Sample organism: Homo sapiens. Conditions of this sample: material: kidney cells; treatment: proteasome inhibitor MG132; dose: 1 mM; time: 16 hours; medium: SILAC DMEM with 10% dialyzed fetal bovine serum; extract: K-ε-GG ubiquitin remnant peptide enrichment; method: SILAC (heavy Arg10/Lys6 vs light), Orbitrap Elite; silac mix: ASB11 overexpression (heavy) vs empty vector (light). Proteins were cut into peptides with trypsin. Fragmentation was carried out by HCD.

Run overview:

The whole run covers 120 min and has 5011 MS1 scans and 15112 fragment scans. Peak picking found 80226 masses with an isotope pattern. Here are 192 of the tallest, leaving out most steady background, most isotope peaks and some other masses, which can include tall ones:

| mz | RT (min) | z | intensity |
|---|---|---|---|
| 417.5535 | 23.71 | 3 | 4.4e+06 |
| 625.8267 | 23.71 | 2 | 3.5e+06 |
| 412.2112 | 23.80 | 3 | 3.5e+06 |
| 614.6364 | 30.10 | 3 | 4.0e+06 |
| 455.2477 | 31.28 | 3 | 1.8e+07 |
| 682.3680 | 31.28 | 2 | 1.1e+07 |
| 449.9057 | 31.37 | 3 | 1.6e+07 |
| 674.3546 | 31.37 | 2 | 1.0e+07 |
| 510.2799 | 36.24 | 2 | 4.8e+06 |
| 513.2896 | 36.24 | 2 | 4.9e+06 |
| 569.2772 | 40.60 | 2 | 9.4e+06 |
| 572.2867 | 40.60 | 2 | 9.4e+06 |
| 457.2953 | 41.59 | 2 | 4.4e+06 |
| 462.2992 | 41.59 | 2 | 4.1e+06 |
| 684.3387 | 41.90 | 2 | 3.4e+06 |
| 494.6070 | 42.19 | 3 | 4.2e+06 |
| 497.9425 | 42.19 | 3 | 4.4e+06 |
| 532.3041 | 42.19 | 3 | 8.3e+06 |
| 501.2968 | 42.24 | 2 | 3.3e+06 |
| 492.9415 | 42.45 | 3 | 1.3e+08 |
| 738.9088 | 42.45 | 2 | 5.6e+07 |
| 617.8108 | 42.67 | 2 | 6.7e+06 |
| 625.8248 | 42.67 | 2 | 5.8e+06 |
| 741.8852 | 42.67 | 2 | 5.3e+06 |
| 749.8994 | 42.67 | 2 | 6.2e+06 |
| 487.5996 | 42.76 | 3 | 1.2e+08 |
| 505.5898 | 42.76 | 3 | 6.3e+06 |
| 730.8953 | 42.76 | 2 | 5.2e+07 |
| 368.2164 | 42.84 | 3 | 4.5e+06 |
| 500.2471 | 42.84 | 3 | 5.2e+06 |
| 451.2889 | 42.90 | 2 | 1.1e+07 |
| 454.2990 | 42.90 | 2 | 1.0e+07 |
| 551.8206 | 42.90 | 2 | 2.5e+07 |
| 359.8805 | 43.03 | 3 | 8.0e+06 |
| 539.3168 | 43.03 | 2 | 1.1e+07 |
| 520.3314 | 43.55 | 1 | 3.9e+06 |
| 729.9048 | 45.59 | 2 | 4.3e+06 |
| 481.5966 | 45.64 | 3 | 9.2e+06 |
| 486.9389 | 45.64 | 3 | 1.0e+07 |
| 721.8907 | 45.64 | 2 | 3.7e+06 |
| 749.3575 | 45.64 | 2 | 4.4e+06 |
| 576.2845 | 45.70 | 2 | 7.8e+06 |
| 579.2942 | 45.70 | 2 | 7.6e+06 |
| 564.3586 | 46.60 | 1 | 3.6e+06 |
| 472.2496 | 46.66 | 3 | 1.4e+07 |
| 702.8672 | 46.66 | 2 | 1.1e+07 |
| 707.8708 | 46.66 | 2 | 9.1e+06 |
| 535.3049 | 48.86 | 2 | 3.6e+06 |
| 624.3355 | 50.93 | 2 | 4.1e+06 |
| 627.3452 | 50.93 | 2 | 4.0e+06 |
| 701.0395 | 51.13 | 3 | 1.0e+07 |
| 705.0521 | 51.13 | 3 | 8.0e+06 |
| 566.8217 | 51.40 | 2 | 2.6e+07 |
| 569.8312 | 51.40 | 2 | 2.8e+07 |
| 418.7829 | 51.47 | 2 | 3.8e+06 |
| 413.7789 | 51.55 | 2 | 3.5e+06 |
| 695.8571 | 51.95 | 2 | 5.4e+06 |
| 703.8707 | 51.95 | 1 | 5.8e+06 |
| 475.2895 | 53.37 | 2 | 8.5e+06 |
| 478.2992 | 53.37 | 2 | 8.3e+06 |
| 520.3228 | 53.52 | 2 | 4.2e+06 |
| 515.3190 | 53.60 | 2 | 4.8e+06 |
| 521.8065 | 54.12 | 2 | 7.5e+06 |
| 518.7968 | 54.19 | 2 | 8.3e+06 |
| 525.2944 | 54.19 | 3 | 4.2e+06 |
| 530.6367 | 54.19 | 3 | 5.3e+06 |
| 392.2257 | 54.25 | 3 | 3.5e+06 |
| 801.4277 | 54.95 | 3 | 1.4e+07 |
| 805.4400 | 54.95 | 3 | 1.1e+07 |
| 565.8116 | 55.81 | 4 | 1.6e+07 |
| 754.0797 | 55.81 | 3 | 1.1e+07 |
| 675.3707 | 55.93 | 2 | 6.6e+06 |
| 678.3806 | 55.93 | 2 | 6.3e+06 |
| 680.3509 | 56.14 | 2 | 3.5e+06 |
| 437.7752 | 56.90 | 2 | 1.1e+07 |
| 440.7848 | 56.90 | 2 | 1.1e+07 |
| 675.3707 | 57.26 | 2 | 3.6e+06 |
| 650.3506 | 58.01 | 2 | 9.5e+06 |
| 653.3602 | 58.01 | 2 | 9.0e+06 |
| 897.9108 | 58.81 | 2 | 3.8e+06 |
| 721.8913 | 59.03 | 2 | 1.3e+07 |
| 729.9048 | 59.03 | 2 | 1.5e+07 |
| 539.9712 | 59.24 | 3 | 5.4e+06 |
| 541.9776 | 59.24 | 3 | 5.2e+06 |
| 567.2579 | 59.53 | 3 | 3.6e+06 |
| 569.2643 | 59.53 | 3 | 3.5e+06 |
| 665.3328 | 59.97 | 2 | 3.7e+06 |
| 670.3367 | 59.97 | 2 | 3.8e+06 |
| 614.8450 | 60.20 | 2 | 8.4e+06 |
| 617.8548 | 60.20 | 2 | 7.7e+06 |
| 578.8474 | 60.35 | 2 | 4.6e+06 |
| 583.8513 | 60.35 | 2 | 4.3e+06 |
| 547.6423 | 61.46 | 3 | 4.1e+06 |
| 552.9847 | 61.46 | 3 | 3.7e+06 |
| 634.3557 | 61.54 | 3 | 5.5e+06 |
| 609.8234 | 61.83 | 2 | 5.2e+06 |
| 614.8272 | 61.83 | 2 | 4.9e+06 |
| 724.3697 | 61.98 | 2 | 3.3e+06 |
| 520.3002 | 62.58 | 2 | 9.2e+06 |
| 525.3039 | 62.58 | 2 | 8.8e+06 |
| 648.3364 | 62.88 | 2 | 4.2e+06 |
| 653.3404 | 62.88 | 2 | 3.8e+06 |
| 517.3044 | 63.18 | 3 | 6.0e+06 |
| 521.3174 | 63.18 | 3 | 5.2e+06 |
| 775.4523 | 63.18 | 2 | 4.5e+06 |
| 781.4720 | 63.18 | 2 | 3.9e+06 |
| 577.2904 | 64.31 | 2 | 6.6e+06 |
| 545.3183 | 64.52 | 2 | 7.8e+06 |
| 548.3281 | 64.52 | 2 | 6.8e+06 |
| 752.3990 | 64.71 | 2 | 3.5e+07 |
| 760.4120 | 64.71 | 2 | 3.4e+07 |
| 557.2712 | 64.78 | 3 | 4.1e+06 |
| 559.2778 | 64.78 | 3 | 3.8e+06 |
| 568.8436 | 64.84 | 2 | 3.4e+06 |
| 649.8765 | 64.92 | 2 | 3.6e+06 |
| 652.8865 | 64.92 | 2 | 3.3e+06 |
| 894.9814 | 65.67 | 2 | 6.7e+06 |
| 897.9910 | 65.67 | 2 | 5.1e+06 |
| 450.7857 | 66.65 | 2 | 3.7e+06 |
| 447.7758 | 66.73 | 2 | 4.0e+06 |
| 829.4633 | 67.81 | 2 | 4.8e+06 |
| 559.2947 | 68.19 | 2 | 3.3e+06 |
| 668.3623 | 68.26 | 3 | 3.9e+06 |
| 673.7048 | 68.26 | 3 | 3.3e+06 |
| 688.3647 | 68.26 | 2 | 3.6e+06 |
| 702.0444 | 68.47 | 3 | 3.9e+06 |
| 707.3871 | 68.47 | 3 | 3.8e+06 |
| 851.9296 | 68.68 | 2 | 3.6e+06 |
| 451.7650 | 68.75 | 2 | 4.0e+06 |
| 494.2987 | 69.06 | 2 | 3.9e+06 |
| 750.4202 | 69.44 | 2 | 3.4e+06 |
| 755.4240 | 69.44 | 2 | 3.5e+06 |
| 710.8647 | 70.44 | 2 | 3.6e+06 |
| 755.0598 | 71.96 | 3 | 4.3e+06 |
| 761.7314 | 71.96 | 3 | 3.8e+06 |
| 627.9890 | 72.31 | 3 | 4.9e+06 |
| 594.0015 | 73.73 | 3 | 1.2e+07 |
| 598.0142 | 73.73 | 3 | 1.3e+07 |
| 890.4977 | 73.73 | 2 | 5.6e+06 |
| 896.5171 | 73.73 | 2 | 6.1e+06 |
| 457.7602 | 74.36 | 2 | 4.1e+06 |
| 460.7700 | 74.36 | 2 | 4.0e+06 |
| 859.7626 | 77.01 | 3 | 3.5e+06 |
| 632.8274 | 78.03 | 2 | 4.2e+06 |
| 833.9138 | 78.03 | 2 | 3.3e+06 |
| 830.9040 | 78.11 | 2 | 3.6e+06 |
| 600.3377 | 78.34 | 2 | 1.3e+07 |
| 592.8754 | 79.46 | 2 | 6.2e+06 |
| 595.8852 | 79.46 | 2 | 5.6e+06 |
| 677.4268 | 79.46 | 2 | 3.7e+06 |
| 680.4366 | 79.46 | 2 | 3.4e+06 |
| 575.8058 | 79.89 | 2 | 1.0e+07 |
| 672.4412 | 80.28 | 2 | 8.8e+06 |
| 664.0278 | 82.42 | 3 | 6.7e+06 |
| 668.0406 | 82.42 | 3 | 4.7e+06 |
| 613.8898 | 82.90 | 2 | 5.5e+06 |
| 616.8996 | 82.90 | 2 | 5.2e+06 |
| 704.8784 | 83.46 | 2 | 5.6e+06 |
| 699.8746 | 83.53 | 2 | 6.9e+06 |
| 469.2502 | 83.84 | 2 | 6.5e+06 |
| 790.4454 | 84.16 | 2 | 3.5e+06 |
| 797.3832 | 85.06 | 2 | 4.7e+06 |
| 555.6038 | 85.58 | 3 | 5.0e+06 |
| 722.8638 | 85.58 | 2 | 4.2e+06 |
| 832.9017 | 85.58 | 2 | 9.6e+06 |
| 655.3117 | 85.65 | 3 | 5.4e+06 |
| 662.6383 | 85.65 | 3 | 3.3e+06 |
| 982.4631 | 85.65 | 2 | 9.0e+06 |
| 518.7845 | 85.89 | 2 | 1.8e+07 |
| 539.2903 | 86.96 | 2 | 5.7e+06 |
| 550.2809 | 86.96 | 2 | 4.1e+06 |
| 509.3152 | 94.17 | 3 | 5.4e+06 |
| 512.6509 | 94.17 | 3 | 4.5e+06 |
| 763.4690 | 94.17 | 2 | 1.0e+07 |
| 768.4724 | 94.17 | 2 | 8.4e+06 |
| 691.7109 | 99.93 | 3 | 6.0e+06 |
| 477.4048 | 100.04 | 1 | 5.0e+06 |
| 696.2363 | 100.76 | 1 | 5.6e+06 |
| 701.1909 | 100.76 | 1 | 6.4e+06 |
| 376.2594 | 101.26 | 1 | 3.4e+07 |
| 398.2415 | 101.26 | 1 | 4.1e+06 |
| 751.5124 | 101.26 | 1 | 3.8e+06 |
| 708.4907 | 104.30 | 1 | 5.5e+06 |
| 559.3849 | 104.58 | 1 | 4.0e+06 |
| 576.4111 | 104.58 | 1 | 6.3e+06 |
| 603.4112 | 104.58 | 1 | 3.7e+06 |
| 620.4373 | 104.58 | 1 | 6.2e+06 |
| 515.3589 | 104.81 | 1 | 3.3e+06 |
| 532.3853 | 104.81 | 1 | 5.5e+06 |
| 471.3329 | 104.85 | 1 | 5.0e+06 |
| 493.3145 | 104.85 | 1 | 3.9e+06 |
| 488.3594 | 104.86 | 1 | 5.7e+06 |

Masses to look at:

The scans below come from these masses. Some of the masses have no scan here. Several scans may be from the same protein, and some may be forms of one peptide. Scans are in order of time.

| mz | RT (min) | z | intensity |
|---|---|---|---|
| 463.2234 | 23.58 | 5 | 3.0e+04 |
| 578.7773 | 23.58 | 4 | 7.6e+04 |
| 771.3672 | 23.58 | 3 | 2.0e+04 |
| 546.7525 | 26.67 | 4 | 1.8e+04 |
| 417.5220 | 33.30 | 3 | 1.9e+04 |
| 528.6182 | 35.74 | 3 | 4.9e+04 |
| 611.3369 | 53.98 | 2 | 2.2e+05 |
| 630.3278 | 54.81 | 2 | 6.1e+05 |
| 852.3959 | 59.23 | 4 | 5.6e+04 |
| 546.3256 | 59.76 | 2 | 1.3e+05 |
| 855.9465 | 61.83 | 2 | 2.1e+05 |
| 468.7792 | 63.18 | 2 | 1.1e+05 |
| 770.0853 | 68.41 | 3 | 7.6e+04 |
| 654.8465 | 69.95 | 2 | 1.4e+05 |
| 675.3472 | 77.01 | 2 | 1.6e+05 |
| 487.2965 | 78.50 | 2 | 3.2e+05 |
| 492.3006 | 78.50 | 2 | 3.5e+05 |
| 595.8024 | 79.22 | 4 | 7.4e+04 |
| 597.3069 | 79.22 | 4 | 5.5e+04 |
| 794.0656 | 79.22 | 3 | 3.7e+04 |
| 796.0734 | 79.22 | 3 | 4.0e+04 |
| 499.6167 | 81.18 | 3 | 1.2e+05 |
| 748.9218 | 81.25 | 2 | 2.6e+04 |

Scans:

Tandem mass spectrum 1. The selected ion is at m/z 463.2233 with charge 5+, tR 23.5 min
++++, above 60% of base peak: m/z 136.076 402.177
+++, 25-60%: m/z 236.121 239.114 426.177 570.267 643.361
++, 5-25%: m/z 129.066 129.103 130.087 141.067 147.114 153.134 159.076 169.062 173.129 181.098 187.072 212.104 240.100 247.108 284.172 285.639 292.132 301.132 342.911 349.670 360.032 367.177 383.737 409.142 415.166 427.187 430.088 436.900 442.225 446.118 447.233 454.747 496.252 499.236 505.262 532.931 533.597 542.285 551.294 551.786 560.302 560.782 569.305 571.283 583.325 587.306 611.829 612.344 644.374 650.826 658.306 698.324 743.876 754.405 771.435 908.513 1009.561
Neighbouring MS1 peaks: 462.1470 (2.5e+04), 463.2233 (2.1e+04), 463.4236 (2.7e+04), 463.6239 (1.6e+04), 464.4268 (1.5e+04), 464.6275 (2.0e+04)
Fragment assignments:
147.11	y1
284.17	y2
447.23	y3
643.36	y5
771.44	y6
908.51	y7
454.75	y7(2+)
1009.56	y8
505.26	y8(2+)
569.31	y9(2+)
650.83	y10(2+)
743.88	y12(2+)
496.25	y12(3+)
239.11	b2
402.18	b3
499.24	b4
570.27	b5
285.64	b5(2+)
698.32	b6
349.67	b6(2+)
442.23	b8(2+)
129.10	y1-H2O
130.09	y1-NH3
754.41	y6-NH3
560.30	y9-H2O(2+)
560.78	y9-NH3(2+)
159.08	GE-CO internal
169.06	GE-H2O internal
187.07	GE internal
292.13	YQ internal
301.13	HY internal
367.18	QTH internal
136.08	immonium Y
644.37	y5 M+1
Candidate peptides:
* THYPAQQGEYQTHQPVYHK: secure, 99%
Protein: BAG family molecular chaperone regulator 3 (BAG3, O95817)

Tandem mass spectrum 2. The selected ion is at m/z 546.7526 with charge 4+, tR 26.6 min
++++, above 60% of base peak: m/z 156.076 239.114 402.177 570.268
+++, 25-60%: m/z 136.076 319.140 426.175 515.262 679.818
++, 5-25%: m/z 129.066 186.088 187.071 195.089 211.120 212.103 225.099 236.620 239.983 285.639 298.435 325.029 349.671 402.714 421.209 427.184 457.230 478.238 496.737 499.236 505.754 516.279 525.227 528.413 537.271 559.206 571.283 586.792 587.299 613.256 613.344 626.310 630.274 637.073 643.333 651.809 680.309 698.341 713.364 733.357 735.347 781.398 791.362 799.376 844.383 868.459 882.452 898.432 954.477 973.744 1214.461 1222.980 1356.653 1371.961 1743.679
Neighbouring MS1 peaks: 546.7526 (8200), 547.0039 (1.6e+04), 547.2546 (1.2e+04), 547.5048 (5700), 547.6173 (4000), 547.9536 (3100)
Relative to scan 1, this peptide measures about 128.10 Da lighter. Shared peaks include scan 1's b2, b3, b4, b5, b5(2+), b6 and b6(2+). Moved by the same mass, divided by the ion's charge: that scan's y2 to 156.08 (y1 here), y3 to 319.14 (y2 here), y5 to 515.26 (y4 here), y6 to 643.33 (y5 here), y12(2+) to 679.82 (y11(2+) here).
Fragment assignments:
156.08	y1
319.14	y2
515.26	y4
643.33	y5
586.79	y9(2+)
679.82	y11(2+)
239.11	b2
402.18	b3
499.24	b4
570.27	b5
285.64	b5(2+)
698.34	b6
349.67	b6(2+)
626.31	y5-NH3
496.74	y8-NH3(2+)
735.35	y12-NH3(2+)
799.38	y13-NH3(2+)
680.31	b6-H2O
211.12	a2
186.09	QG internal
187.07	GE internal
136.08	immonium Y
Candidate peptides:
* THYPAQQGEYQTHQPVYH: secure, 99%
Protein: BAG family molecular chaperone regulator 3 (BAG3, O95817)

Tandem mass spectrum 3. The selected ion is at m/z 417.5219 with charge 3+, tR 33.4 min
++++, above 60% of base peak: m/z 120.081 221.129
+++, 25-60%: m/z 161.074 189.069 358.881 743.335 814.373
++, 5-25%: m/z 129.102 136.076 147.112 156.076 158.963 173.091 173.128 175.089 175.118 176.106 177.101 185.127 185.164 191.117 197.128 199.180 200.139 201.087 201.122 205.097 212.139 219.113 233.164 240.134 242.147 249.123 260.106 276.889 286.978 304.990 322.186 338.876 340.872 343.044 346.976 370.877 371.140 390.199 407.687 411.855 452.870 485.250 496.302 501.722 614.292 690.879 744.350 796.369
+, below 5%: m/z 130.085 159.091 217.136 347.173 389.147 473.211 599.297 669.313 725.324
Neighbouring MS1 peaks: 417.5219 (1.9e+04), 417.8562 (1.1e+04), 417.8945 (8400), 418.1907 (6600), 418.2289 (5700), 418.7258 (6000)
Fragment assignments:
185.13	y1
322.19	y2
485.25	y3
614.29	y4
743.34	y5
814.37	y6
407.69	y6(2+)
473.21	y7(2+)
501.72	y8(2+)
249.12	b2
725.32	y5-H2O
796.37	y6-H2O
221.13	a2
161.07	GM-CO internal
173.09	AE-CO internal
177.10	FG-CO internal
189.07	GM internal
201.09	AE internal
205.10	FG internal
260.11	GMA internal
389.15	GMAE internal
120.08	immonium F
136.08	immonium Y
744.35	y5 M+1
Candidate peptides:
* TFGMAEEYHR(+10.01): secure, 99%
Protein: Nuclear pore complex protein Nup93 (NUP93, Q8N1F7)

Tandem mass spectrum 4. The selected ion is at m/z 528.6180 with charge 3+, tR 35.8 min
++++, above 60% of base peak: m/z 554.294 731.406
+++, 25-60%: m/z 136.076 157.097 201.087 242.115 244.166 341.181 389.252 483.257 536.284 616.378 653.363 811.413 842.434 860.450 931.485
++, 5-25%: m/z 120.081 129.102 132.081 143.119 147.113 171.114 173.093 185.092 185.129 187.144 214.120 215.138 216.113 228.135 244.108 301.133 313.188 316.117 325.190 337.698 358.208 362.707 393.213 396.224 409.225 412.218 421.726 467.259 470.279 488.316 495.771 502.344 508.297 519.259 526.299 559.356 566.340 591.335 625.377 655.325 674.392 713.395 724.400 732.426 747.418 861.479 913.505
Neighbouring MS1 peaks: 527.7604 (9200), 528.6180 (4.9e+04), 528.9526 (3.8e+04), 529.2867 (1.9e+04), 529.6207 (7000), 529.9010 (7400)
Fragment assignments:
147.11	y1
389.25	y2
559.36	y4
616.38	y5
731.41	y6
860.45	y7
931.49	y8
467.26	y14(3+)
185.09	b2
242.12	b3
341.18	b4
412.22	b5
483.26	b6
554.29	b7
653.36	b8
724.40	b9
129.10	y1-H2O
713.40	y6-H2O
842.43	y7-H2O
421.73	y7-H2O(2+)
536.28	b7-H2O
157.10	a2
214.12	a3
313.19	a4
526.30	a7
625.38	a8
143.12	VA-CO internal
171.11	VA internal
173.09	AE-CO internal
201.09	AE internal
228.14	GVA internal
316.12	AED internal
325.19	PGVA internal
396.22	PGVAA internal
470.28	GGLK(+114.04) internal
Candidate peptides:
* SPGVAAAVAEDGGLK(+114.04)K: secure, 99%
Protein: DCN1-like protein 5 (DCUN1D5, Q9BTE7)

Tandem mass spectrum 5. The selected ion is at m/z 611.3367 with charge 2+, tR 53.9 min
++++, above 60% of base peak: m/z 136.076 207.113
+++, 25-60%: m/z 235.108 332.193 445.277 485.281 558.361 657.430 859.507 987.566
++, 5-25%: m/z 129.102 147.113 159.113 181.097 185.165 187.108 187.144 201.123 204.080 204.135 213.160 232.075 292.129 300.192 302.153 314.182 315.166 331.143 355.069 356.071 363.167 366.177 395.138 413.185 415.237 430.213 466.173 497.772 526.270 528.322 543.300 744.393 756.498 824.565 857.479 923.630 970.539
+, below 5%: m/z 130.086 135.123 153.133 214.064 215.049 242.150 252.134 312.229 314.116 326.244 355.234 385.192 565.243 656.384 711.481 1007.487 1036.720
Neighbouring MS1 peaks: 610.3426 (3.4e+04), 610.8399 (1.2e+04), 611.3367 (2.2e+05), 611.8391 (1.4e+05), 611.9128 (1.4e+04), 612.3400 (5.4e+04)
Fragment assignments:
147.11	y1
204.14	y2
332.19	y3
445.28	y4
558.36	y5
657.43	y6
756.50	y7
859.51	y8
987.57	y9
235.11	b2
363.17	b3
466.17	b4
565.24	b5
129.10	y1-H2O
130.09	y1-NH3
187.11	y2-NH3
314.18	y3-H2O
315.17	y3-NH3
970.54	y9-NH3
207.11	a2
185.17	VL-CO internal
204.08	QC-CO internal
213.16	VL internal
232.08	QC internal
242.15	LQ internal
292.13	YQ internal
302.15	CVV internal
312.23	VVL internal
326.24	VLL internal
331.14	QCV internal
355.23	LLQ internal
395.14	YQC internal
415.24	CVVL internal
430.21	QCVV internal
136.08	immonium Y
Candidate peptides:
* AYQCVVLLQGK: secure, 99%
Protein: Arginine--tRNA ligase, cytoplasmic (RARS1, P54136)

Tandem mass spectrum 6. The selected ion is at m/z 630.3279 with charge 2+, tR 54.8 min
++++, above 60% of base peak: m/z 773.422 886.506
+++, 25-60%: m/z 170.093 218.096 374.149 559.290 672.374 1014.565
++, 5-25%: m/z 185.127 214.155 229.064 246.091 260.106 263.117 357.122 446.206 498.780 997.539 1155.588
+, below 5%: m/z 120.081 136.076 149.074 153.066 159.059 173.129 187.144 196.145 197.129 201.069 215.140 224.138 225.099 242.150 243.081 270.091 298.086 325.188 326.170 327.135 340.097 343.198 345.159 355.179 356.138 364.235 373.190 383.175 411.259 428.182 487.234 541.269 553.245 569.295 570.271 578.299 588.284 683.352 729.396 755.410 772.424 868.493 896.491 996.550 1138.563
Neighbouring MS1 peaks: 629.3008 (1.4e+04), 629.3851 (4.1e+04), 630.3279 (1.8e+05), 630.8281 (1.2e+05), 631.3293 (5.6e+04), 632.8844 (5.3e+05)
Fragment assignments:
185.13	y1
345.16	y2
446.21	y3
559.29	y4
672.37	y5
773.42	y6
886.51	y7
1014.57	y8
246.09	b2
374.15	b3
487.23	b4
588.28	b5
755.41	y6-H2O
868.49	y7-H2O
996.55	y8-H2O
997.54	y8-NH3
498.78	y8-H2O(2+)
229.06	b2-NH3
356.14	b3-H2O
357.12	b3-NH3
570.27	b5-H2O
683.35	b6-H2O
218.10	a2
187.14	IT-CO internal
197.13	IT-H2O internal
214.16	QI-CO internal
215.14	IT internal
242.15	QI internal
260.11	MQ internal
325.19	QIT-H2O internal
343.20	QIT internal
373.19	MQI internal
Candidate peptides:
* NMQITILTC(+57.02)R(+10.01): secure, 99%
Protein: Proteasome assembly chaperone 1 (PSMG1, O95456)

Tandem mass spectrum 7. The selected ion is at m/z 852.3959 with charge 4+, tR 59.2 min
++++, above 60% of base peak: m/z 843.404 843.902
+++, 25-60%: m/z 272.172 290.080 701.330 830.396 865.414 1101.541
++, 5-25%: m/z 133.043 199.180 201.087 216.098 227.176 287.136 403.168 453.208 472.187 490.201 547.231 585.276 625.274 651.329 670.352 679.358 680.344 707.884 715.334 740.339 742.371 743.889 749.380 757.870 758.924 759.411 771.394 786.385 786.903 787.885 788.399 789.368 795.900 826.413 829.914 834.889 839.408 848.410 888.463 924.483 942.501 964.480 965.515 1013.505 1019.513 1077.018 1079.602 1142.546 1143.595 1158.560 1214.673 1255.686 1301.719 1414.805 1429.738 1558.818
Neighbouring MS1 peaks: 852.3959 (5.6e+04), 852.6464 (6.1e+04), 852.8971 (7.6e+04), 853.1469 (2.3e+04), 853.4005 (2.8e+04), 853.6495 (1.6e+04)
Fragment assignments:
272.17	y2
547.23	y4
789.37	y5
888.46	y6
1019.51	y7
715.33	y11(2+)
742.37	b6
843.40	b7
942.50	b8
1013.51	b9
1142.55	b10
771.39	b14(2+)
924.48	b8-H2O
670.35	b12-NH3(2+)
287.14	TNA internal
133.04	immonium C(cam)
Candidate peptides:
* AYHEQLTVAEITNAC(+57.02)FEPANQMVK(+114.04)C(+57.02)DPR: probable, 90%
Protein: Tubulin alpha-1C chain (TUBA1C, Q9BQE3)

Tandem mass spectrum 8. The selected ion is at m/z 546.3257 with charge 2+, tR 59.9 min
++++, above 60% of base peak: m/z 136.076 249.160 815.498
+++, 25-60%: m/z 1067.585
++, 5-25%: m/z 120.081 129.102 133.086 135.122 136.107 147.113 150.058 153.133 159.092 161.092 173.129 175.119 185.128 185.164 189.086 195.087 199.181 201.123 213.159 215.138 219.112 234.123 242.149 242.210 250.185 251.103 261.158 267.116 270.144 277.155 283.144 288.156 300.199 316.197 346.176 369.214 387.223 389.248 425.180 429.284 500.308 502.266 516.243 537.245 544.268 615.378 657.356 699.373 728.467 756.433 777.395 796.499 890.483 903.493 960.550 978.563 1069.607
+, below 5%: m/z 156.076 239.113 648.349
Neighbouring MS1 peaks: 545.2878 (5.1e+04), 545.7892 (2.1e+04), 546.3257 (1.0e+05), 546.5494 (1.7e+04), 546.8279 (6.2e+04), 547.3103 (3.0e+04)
Fragment assignments:
153.13	y1
316.20	y2
429.28	y3
615.38	y5
728.47	y6
815.50	y7
978.56	y8
277.16	b2
135.12	y1-H2O
136.11	y1-NH3
960.55	y8-H2O
346.18	b3-H2O
249.16	a2
173.13	SL-CO internal
185.16	VL-CO internal
201.12	SL internal
213.16	VL internal
251.10	YS internal
270.14	SLS-H2O internal
288.16	SLS internal
387.22	SLSV internal
136.08	immonium Y
Candidate peptides:
* LYSLSVLYK(+6.02): secure, 99%
Protein: Synaptobrevin homolog YKT6 (YKT6, O15498)

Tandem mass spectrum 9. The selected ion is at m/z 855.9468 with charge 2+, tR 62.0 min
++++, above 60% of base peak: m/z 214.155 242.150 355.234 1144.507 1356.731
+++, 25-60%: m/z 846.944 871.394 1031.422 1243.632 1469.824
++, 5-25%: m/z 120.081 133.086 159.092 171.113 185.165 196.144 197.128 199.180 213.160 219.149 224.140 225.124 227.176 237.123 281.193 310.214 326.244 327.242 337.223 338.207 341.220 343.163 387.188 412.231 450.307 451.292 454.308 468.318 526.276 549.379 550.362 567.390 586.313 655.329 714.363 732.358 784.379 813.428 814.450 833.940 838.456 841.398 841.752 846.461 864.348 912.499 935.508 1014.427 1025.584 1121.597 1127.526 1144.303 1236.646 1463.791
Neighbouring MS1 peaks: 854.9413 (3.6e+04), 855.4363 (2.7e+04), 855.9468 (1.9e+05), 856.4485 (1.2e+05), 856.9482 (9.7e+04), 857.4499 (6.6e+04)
Fragment assignments:
281.19	y2
412.23	y3
526.28	y4
871.39	y7
1031.42	y8
1144.51	y9
242.15	b2
355.23	b3
468.32	b4
567.39	b5
224.14	b2-H2O
225.12	b2-NH3
337.22	b3-H2O
338.21	b3-NH3
450.31	b4-H2O
451.29	b4-NH3
549.38	b5-H2O
550.36	b5-NH3
214.16	a2
327.24	a3
846.94	prec-H2O(2+)
185.17	LV-CO internal
199.18	LI-CO internal
213.16	LV internal
227.18	LI internal
326.24	ILV internal
Candidate peptides:
* QLILVLC(+57.02)SEENMQK(+6.02): secure, 99%
Protein: Leucine-rich PPR motif-containing protein, mitochondrial (LRPPRC, P42704)

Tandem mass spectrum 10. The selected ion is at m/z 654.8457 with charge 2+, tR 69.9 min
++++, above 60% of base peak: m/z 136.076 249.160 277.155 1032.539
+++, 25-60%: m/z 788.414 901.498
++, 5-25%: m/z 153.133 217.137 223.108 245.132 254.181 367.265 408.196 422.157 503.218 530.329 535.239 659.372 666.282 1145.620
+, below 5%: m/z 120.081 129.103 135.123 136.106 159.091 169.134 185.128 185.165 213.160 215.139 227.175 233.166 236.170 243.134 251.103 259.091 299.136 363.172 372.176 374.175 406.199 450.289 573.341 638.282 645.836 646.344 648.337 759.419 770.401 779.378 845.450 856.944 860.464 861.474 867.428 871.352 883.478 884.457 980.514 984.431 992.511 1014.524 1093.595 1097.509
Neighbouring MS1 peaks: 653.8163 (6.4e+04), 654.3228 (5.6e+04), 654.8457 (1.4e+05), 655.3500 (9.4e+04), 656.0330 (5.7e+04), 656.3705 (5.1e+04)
Fragment assignments:
153.13	y1
254.18	y2
367.27	y3
530.33	y4
659.37	y5
788.41	y6
901.50	y7
1032.54	y8
1145.62	y9
277.16	b2
408.20	b3
135.12	y1-H2O
136.11	y1-NH3
236.17	y2-H2O
770.40	y6-H2O
1014.52	y8-H2O
249.16	a2
645.84	prec-H2O(2+)
215.14	LT internal
217.14	LM-CO internal
243.13	IE internal
245.13	LM internal
259.09	EE internal
372.18	IEE internal
374.18	MIE internal
406.20	EYL internal
422.16	EEY internal
503.22	MIEE internal
535.24	IEEY internal
136.08	immonium Y
646.34	prec-H2O(2+) M+1
Candidate peptides:
* YLMIEEYLTK(+6.02): secure, 99%
Protein: BAG family molecular chaperone regulator 3 (BAG3, O95817)

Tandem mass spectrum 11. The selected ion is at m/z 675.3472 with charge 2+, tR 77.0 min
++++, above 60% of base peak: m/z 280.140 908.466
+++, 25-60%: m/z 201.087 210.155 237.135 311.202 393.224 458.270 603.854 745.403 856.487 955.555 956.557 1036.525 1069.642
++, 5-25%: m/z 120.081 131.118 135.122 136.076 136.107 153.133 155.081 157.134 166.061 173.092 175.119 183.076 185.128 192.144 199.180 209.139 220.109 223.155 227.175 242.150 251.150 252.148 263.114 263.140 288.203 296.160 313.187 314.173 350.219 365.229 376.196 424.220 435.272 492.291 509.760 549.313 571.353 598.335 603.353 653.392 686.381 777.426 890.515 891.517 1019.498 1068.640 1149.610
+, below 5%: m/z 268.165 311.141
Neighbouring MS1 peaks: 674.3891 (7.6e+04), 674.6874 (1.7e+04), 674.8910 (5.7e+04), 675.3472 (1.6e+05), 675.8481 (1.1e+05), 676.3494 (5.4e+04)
Fragment assignments:
175.12	y1
288.20	y2
435.27	y3
598.34	y4
745.40	y5
908.47	y6
1036.53	y7
1149.61	y8
201.09	b2
314.17	b3
1019.50	y7-NH3
183.08	b2-H2O
296.16	b3-H2O
424.22	b4-H2O
173.09	a2
313.19	ALQ internal
120.08	immonium F
136.08	immonium Y
Candidate peptides:
* EALQYFYFLR: secure, 99%
Protein: Nuclear pore complex protein Nup93 (NUP93, Q8N1F7)

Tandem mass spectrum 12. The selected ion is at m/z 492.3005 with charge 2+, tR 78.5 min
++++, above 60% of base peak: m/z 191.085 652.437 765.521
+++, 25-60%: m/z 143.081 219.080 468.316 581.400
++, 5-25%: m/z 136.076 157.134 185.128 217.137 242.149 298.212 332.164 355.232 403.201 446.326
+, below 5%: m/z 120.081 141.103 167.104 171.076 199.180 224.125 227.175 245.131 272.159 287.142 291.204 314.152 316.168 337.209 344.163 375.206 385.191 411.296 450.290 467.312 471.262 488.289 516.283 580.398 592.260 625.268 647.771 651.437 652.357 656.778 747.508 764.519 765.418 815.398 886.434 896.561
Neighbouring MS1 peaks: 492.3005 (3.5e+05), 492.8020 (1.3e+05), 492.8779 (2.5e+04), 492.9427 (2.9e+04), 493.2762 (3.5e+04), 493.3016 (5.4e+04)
Fragment assignments:
185.13	y1
242.15	y2
355.23	y3
468.32	y4
581.40	y5
291.20	y5(2+)
652.44	y6
765.52	y7
896.56	y8
219.08	b2
332.16	b3
403.20	b4
516.28	b5
314.15	b3-H2O
385.19	b4-H2O
191.09	a2
375.21	a4
488.29	a5
199.18	LL-CO internal
217.14	ML-CO internal
227.18	LL internal
245.13	ML internal
298.21	LAL internal
316.17	MLA internal
411.30	LALL internal
Candidate peptides:
* SMLALLLGR(+10.01): secure, 99%
Protein: DCN1-like protein 5 (DCUN1D5, Q9BTE7)

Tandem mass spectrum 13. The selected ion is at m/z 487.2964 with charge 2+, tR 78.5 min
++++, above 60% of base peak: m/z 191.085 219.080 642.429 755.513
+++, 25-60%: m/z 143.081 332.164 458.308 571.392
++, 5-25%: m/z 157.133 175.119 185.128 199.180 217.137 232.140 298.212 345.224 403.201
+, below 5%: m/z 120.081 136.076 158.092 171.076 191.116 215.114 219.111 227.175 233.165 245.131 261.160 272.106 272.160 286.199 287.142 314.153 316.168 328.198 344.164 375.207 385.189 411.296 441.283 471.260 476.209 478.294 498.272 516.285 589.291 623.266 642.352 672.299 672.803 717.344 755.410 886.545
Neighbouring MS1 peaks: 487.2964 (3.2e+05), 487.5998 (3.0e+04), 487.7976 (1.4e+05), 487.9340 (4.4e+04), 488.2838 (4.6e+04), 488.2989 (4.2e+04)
Relative to scan 12, the neutral mass is about 10.01 Da lighter. Shared peaks include that scan's b2, b3, b4 and b5. Moved by the same mass: scan 12's y1 to 175.12, y2 to 232.14, y3 to 345.22, y4 to 458.31, y5 to 571.39.
Fragment assignments:
175.12	y1
232.14	y2
345.22	y3
458.31	y4
571.39	y5
286.20	y5(2+)
642.43	y6
755.51	y7
886.55	y8
219.08	b2
332.16	b3
403.20	b4
516.29	b5
158.09	y1-NH3
215.11	y2-NH3
328.20	y3-NH3
441.28	y4-NH3
314.15	b3-H2O
385.19	b4-H2O
498.27	b5-H2O
191.09	a2
375.21	a4
478.29	prec-H2O(2+)
157.13	LA-CO internal
185.13	LA internal
199.18	LL-CO internal
217.14	ML-CO internal
227.18	LL internal
245.13	ML internal
298.21	LAL internal
316.17	MLA internal
411.30	LALL internal
Candidate peptides:
* SMLALLLGR: secure, 99%
Protein: DCN1-like protein 5 (DCUN1D5, Q9BTE7)

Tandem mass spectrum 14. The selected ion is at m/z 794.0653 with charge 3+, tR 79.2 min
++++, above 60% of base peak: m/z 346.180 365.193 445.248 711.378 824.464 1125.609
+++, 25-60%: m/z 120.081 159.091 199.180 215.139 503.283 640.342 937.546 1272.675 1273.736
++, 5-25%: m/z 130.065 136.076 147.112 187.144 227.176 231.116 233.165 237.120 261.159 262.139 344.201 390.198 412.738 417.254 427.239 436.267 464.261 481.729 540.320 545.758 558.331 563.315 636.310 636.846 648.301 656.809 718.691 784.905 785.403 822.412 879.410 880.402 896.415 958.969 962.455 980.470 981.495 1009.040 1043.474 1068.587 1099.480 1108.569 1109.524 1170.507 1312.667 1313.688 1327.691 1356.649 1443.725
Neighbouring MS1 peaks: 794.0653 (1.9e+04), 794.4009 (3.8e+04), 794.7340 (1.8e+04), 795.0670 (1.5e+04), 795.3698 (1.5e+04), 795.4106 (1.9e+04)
Fragment assignments:
147.11	y1
262.14	y2
390.20	y3
503.28	y4
640.34	y5
711.38	y6
824.46	y7
412.74	y7(2+)
937.55	y8
1068.59	y9
1125.61	y10
1272.68	y11
636.85	y11(2+)
958.97	y17(2+)
365.19	b3
464.26	b4
636.31	b6
879.41	b8
656.81	b12(2+)
962.46	b9-H2O
481.73	b9-H2O(2+)
545.76	b10-H2O(2+)
648.30	b12-NH3(2+)
436.27	a4
199.18	LI-CO internal
227.18	LI internal
120.08	immonium F
159.09	immonium W
880.40	b8 M+1
Candidate peptides:
* LNHVGDWGTQFGMLIAHLQDK: secure, 99%
Protein: Arginine--tRNA ligase, cytoplasmic (RARS1, P54136)

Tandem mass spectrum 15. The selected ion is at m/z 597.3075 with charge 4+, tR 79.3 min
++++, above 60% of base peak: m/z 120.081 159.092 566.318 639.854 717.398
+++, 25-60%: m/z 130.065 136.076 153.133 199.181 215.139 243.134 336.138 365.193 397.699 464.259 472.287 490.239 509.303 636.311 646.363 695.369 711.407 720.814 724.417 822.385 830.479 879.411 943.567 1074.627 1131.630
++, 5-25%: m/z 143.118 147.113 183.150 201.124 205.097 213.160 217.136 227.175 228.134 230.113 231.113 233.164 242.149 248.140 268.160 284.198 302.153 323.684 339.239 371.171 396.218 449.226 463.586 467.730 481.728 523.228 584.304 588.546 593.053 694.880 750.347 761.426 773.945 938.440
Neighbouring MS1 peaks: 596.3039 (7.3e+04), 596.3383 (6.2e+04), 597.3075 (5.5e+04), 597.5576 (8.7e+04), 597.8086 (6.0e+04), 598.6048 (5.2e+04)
Against scan 14, this peptide measures about 6.03 Da heavier. Shared peaks include that scan's b3, b4, b6 and b8. Moved by the same mass: scan 14's y2 to 268.16, y3 to 396.22, y4 to 509.30, y5 to 646.36, y6 to 717.40.
Fragment assignments:
153.13	y1
268.16	y2
396.22	y3
509.30	y4
646.36	y5
323.68	y5(2+)
717.40	y6
830.48	y7
943.57	y8
472.29	y8(2+)
1131.63	y10
566.32	y10(2+)
639.85	y11(2+)
584.30	y15(3+)
228.13	b2
365.19	b3
464.26	b4
636.31	b6
822.39	b7
879.41	b8
694.88	y12-H2O(2+)
695.37	y12-NH3(2+)
481.73	b9-H2O(2+)
593.05	prec-NH3(4+)
199.18	LI-CO internal
205.10	FG internal
227.18	LI internal
230.11	TQ internal
242.15	LQ internal
302.15	GML internal
336.14	FGM internal
449.23	FGML internal
120.08	immonium F
159.09	immonium W
Candidate peptides:
* LNHVGDWGTQFGMLIAHLQDK(+6.02): secure, 99%
Protein: Arginine--tRNA ligase, cytoplasmic (RARS1, P54136)

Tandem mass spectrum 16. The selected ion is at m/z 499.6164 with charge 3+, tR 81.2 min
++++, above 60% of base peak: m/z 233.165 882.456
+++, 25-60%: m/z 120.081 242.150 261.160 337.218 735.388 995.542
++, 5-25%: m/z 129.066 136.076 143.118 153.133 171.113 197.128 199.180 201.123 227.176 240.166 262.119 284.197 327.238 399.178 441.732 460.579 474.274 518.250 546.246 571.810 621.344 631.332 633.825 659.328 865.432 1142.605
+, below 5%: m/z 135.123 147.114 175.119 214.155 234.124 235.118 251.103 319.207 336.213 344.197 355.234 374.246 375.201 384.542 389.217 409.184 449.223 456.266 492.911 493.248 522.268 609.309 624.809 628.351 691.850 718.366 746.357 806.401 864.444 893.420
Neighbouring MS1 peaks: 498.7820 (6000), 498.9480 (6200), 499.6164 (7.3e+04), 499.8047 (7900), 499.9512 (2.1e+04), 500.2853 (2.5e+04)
Fragment assignments:
153.13	y1
240.17	y2
337.22	y3
474.27	y4
621.34	y5
735.39	y6
882.46	y7
441.73	y7(2+)
995.54	y8
1142.61	y9
571.81	y9(2+)
628.35	y10(2+)
129.07	b2
242.15	b3
355.23	b4
135.12	y1-H2O
319.21	y3-H2O
456.27	y4-H2O
718.37	y6-NH3
864.44	y7-H2O
865.43	y7-NH3
214.16	a3
327.24	a4
143.12	GL-CO internal
171.11	GL internal
199.18	LL-CO internal
227.18	LL internal
233.17	LF-CO internal
234.12	FN-CO internal
235.12	HP internal
261.16	LF internal
262.12	FN internal
284.20	GLL internal
374.25	LLF internal
375.20	IFN internal
399.18	NFH internal
409.18	FNF internal
522.27	FIFN internal
546.25	FNFH internal
120.08	immonium F
Candidate peptides:
* AGLLFIFNFHPSK(+6.02): secure, 99%
Protein: 1,4-alpha-glucan-branching enzyme (GBE1, Q04446)

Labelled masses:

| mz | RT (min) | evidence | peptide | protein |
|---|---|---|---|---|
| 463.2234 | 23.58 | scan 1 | THYPAQQGEYQTHQPVYHK | BAG3 |
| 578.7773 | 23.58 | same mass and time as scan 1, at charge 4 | THYPAQQGEYQTHQPVYHK | BAG3 |
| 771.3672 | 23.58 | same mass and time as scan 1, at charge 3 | THYPAQQGEYQTHQPVYHK | BAG3 |
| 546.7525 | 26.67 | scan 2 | THYPAQQGEYQTHQPVYH | BAG3 |
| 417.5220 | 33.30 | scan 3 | TFGMAEEYHR(+10.01) | NUP93 |
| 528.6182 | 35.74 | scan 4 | SPGVAAAVAEDGGLK(+114.04)K | DCUN1D5 |
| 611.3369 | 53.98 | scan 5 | AYQCVVLLQGK | RARS1 |
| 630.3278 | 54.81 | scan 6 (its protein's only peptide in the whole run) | NMQITILTC(+57.02)R(+10.01) | PSMG1 (rests on one peptide) |
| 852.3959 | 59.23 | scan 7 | AYHEQLTVAEITNAC(+57.02)FEPANQMVK(+114.04)C(+57.02)DPR | TUBA1C |
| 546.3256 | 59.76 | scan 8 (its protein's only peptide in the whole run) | LYSLSVLYK(+6.02) | YKT6 (rests on one peptide) |
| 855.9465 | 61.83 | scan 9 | QLILVLC(+57.02)SEENMQK(+6.02) | LRPPRC |
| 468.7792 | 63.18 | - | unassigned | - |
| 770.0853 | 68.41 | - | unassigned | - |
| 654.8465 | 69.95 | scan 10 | YLMIEEYLTK(+6.02) | BAG3 |
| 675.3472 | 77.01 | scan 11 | EALQYFYFLR | NUP93 |
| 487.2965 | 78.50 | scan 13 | SMLALLLGR | DCUN1D5 |
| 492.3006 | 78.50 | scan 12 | SMLALLLGR(+10.01) | DCUN1D5 |
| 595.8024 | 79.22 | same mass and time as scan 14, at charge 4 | LNHVGDWGTQFGMLIAHLQDK | RARS1 |
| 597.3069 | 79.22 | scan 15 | LNHVGDWGTQFGMLIAHLQDK(+6.02) | RARS1 |
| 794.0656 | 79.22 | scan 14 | LNHVGDWGTQFGMLIAHLQDK | RARS1 |
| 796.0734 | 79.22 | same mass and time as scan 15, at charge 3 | LNHVGDWGTQFGMLIAHLQDK(+6.02) | RARS1 |
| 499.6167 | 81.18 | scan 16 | AGLLFIFNFHPSK(+6.02) | GBE1 |
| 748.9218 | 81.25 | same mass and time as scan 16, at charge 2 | AGLLFIFNFHPSK(+6.02) | GBE1 |

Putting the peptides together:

- Scans 1, 2 and 10: 3 peptides of BAG family molecular chaperone regulator 3 (BAG3, O95817). These scans cover residues 231-249 and 451-460 of its 575 residues.
- Scans 3 and 11: 2 peptides of Nuclear pore complex protein Nup93 (NUP93, Q8N1F7). These scans cover residues 121-130 and 546-555 of its 819 residues.
- Scans 4, 12 and 13: 2 peptides of DCN1-like protein 5 (DCUN1D5, Q9BTE7). These scans cover residues 9-24 and 164-172 of its 237 residues.
- Scans 5, 14 and 15: 2 peptides of Arginine--tRNA ligase, cytoplasmic (RARS1, P54136). These scans cover residues 235-255 and 290-300 of its 660 residues.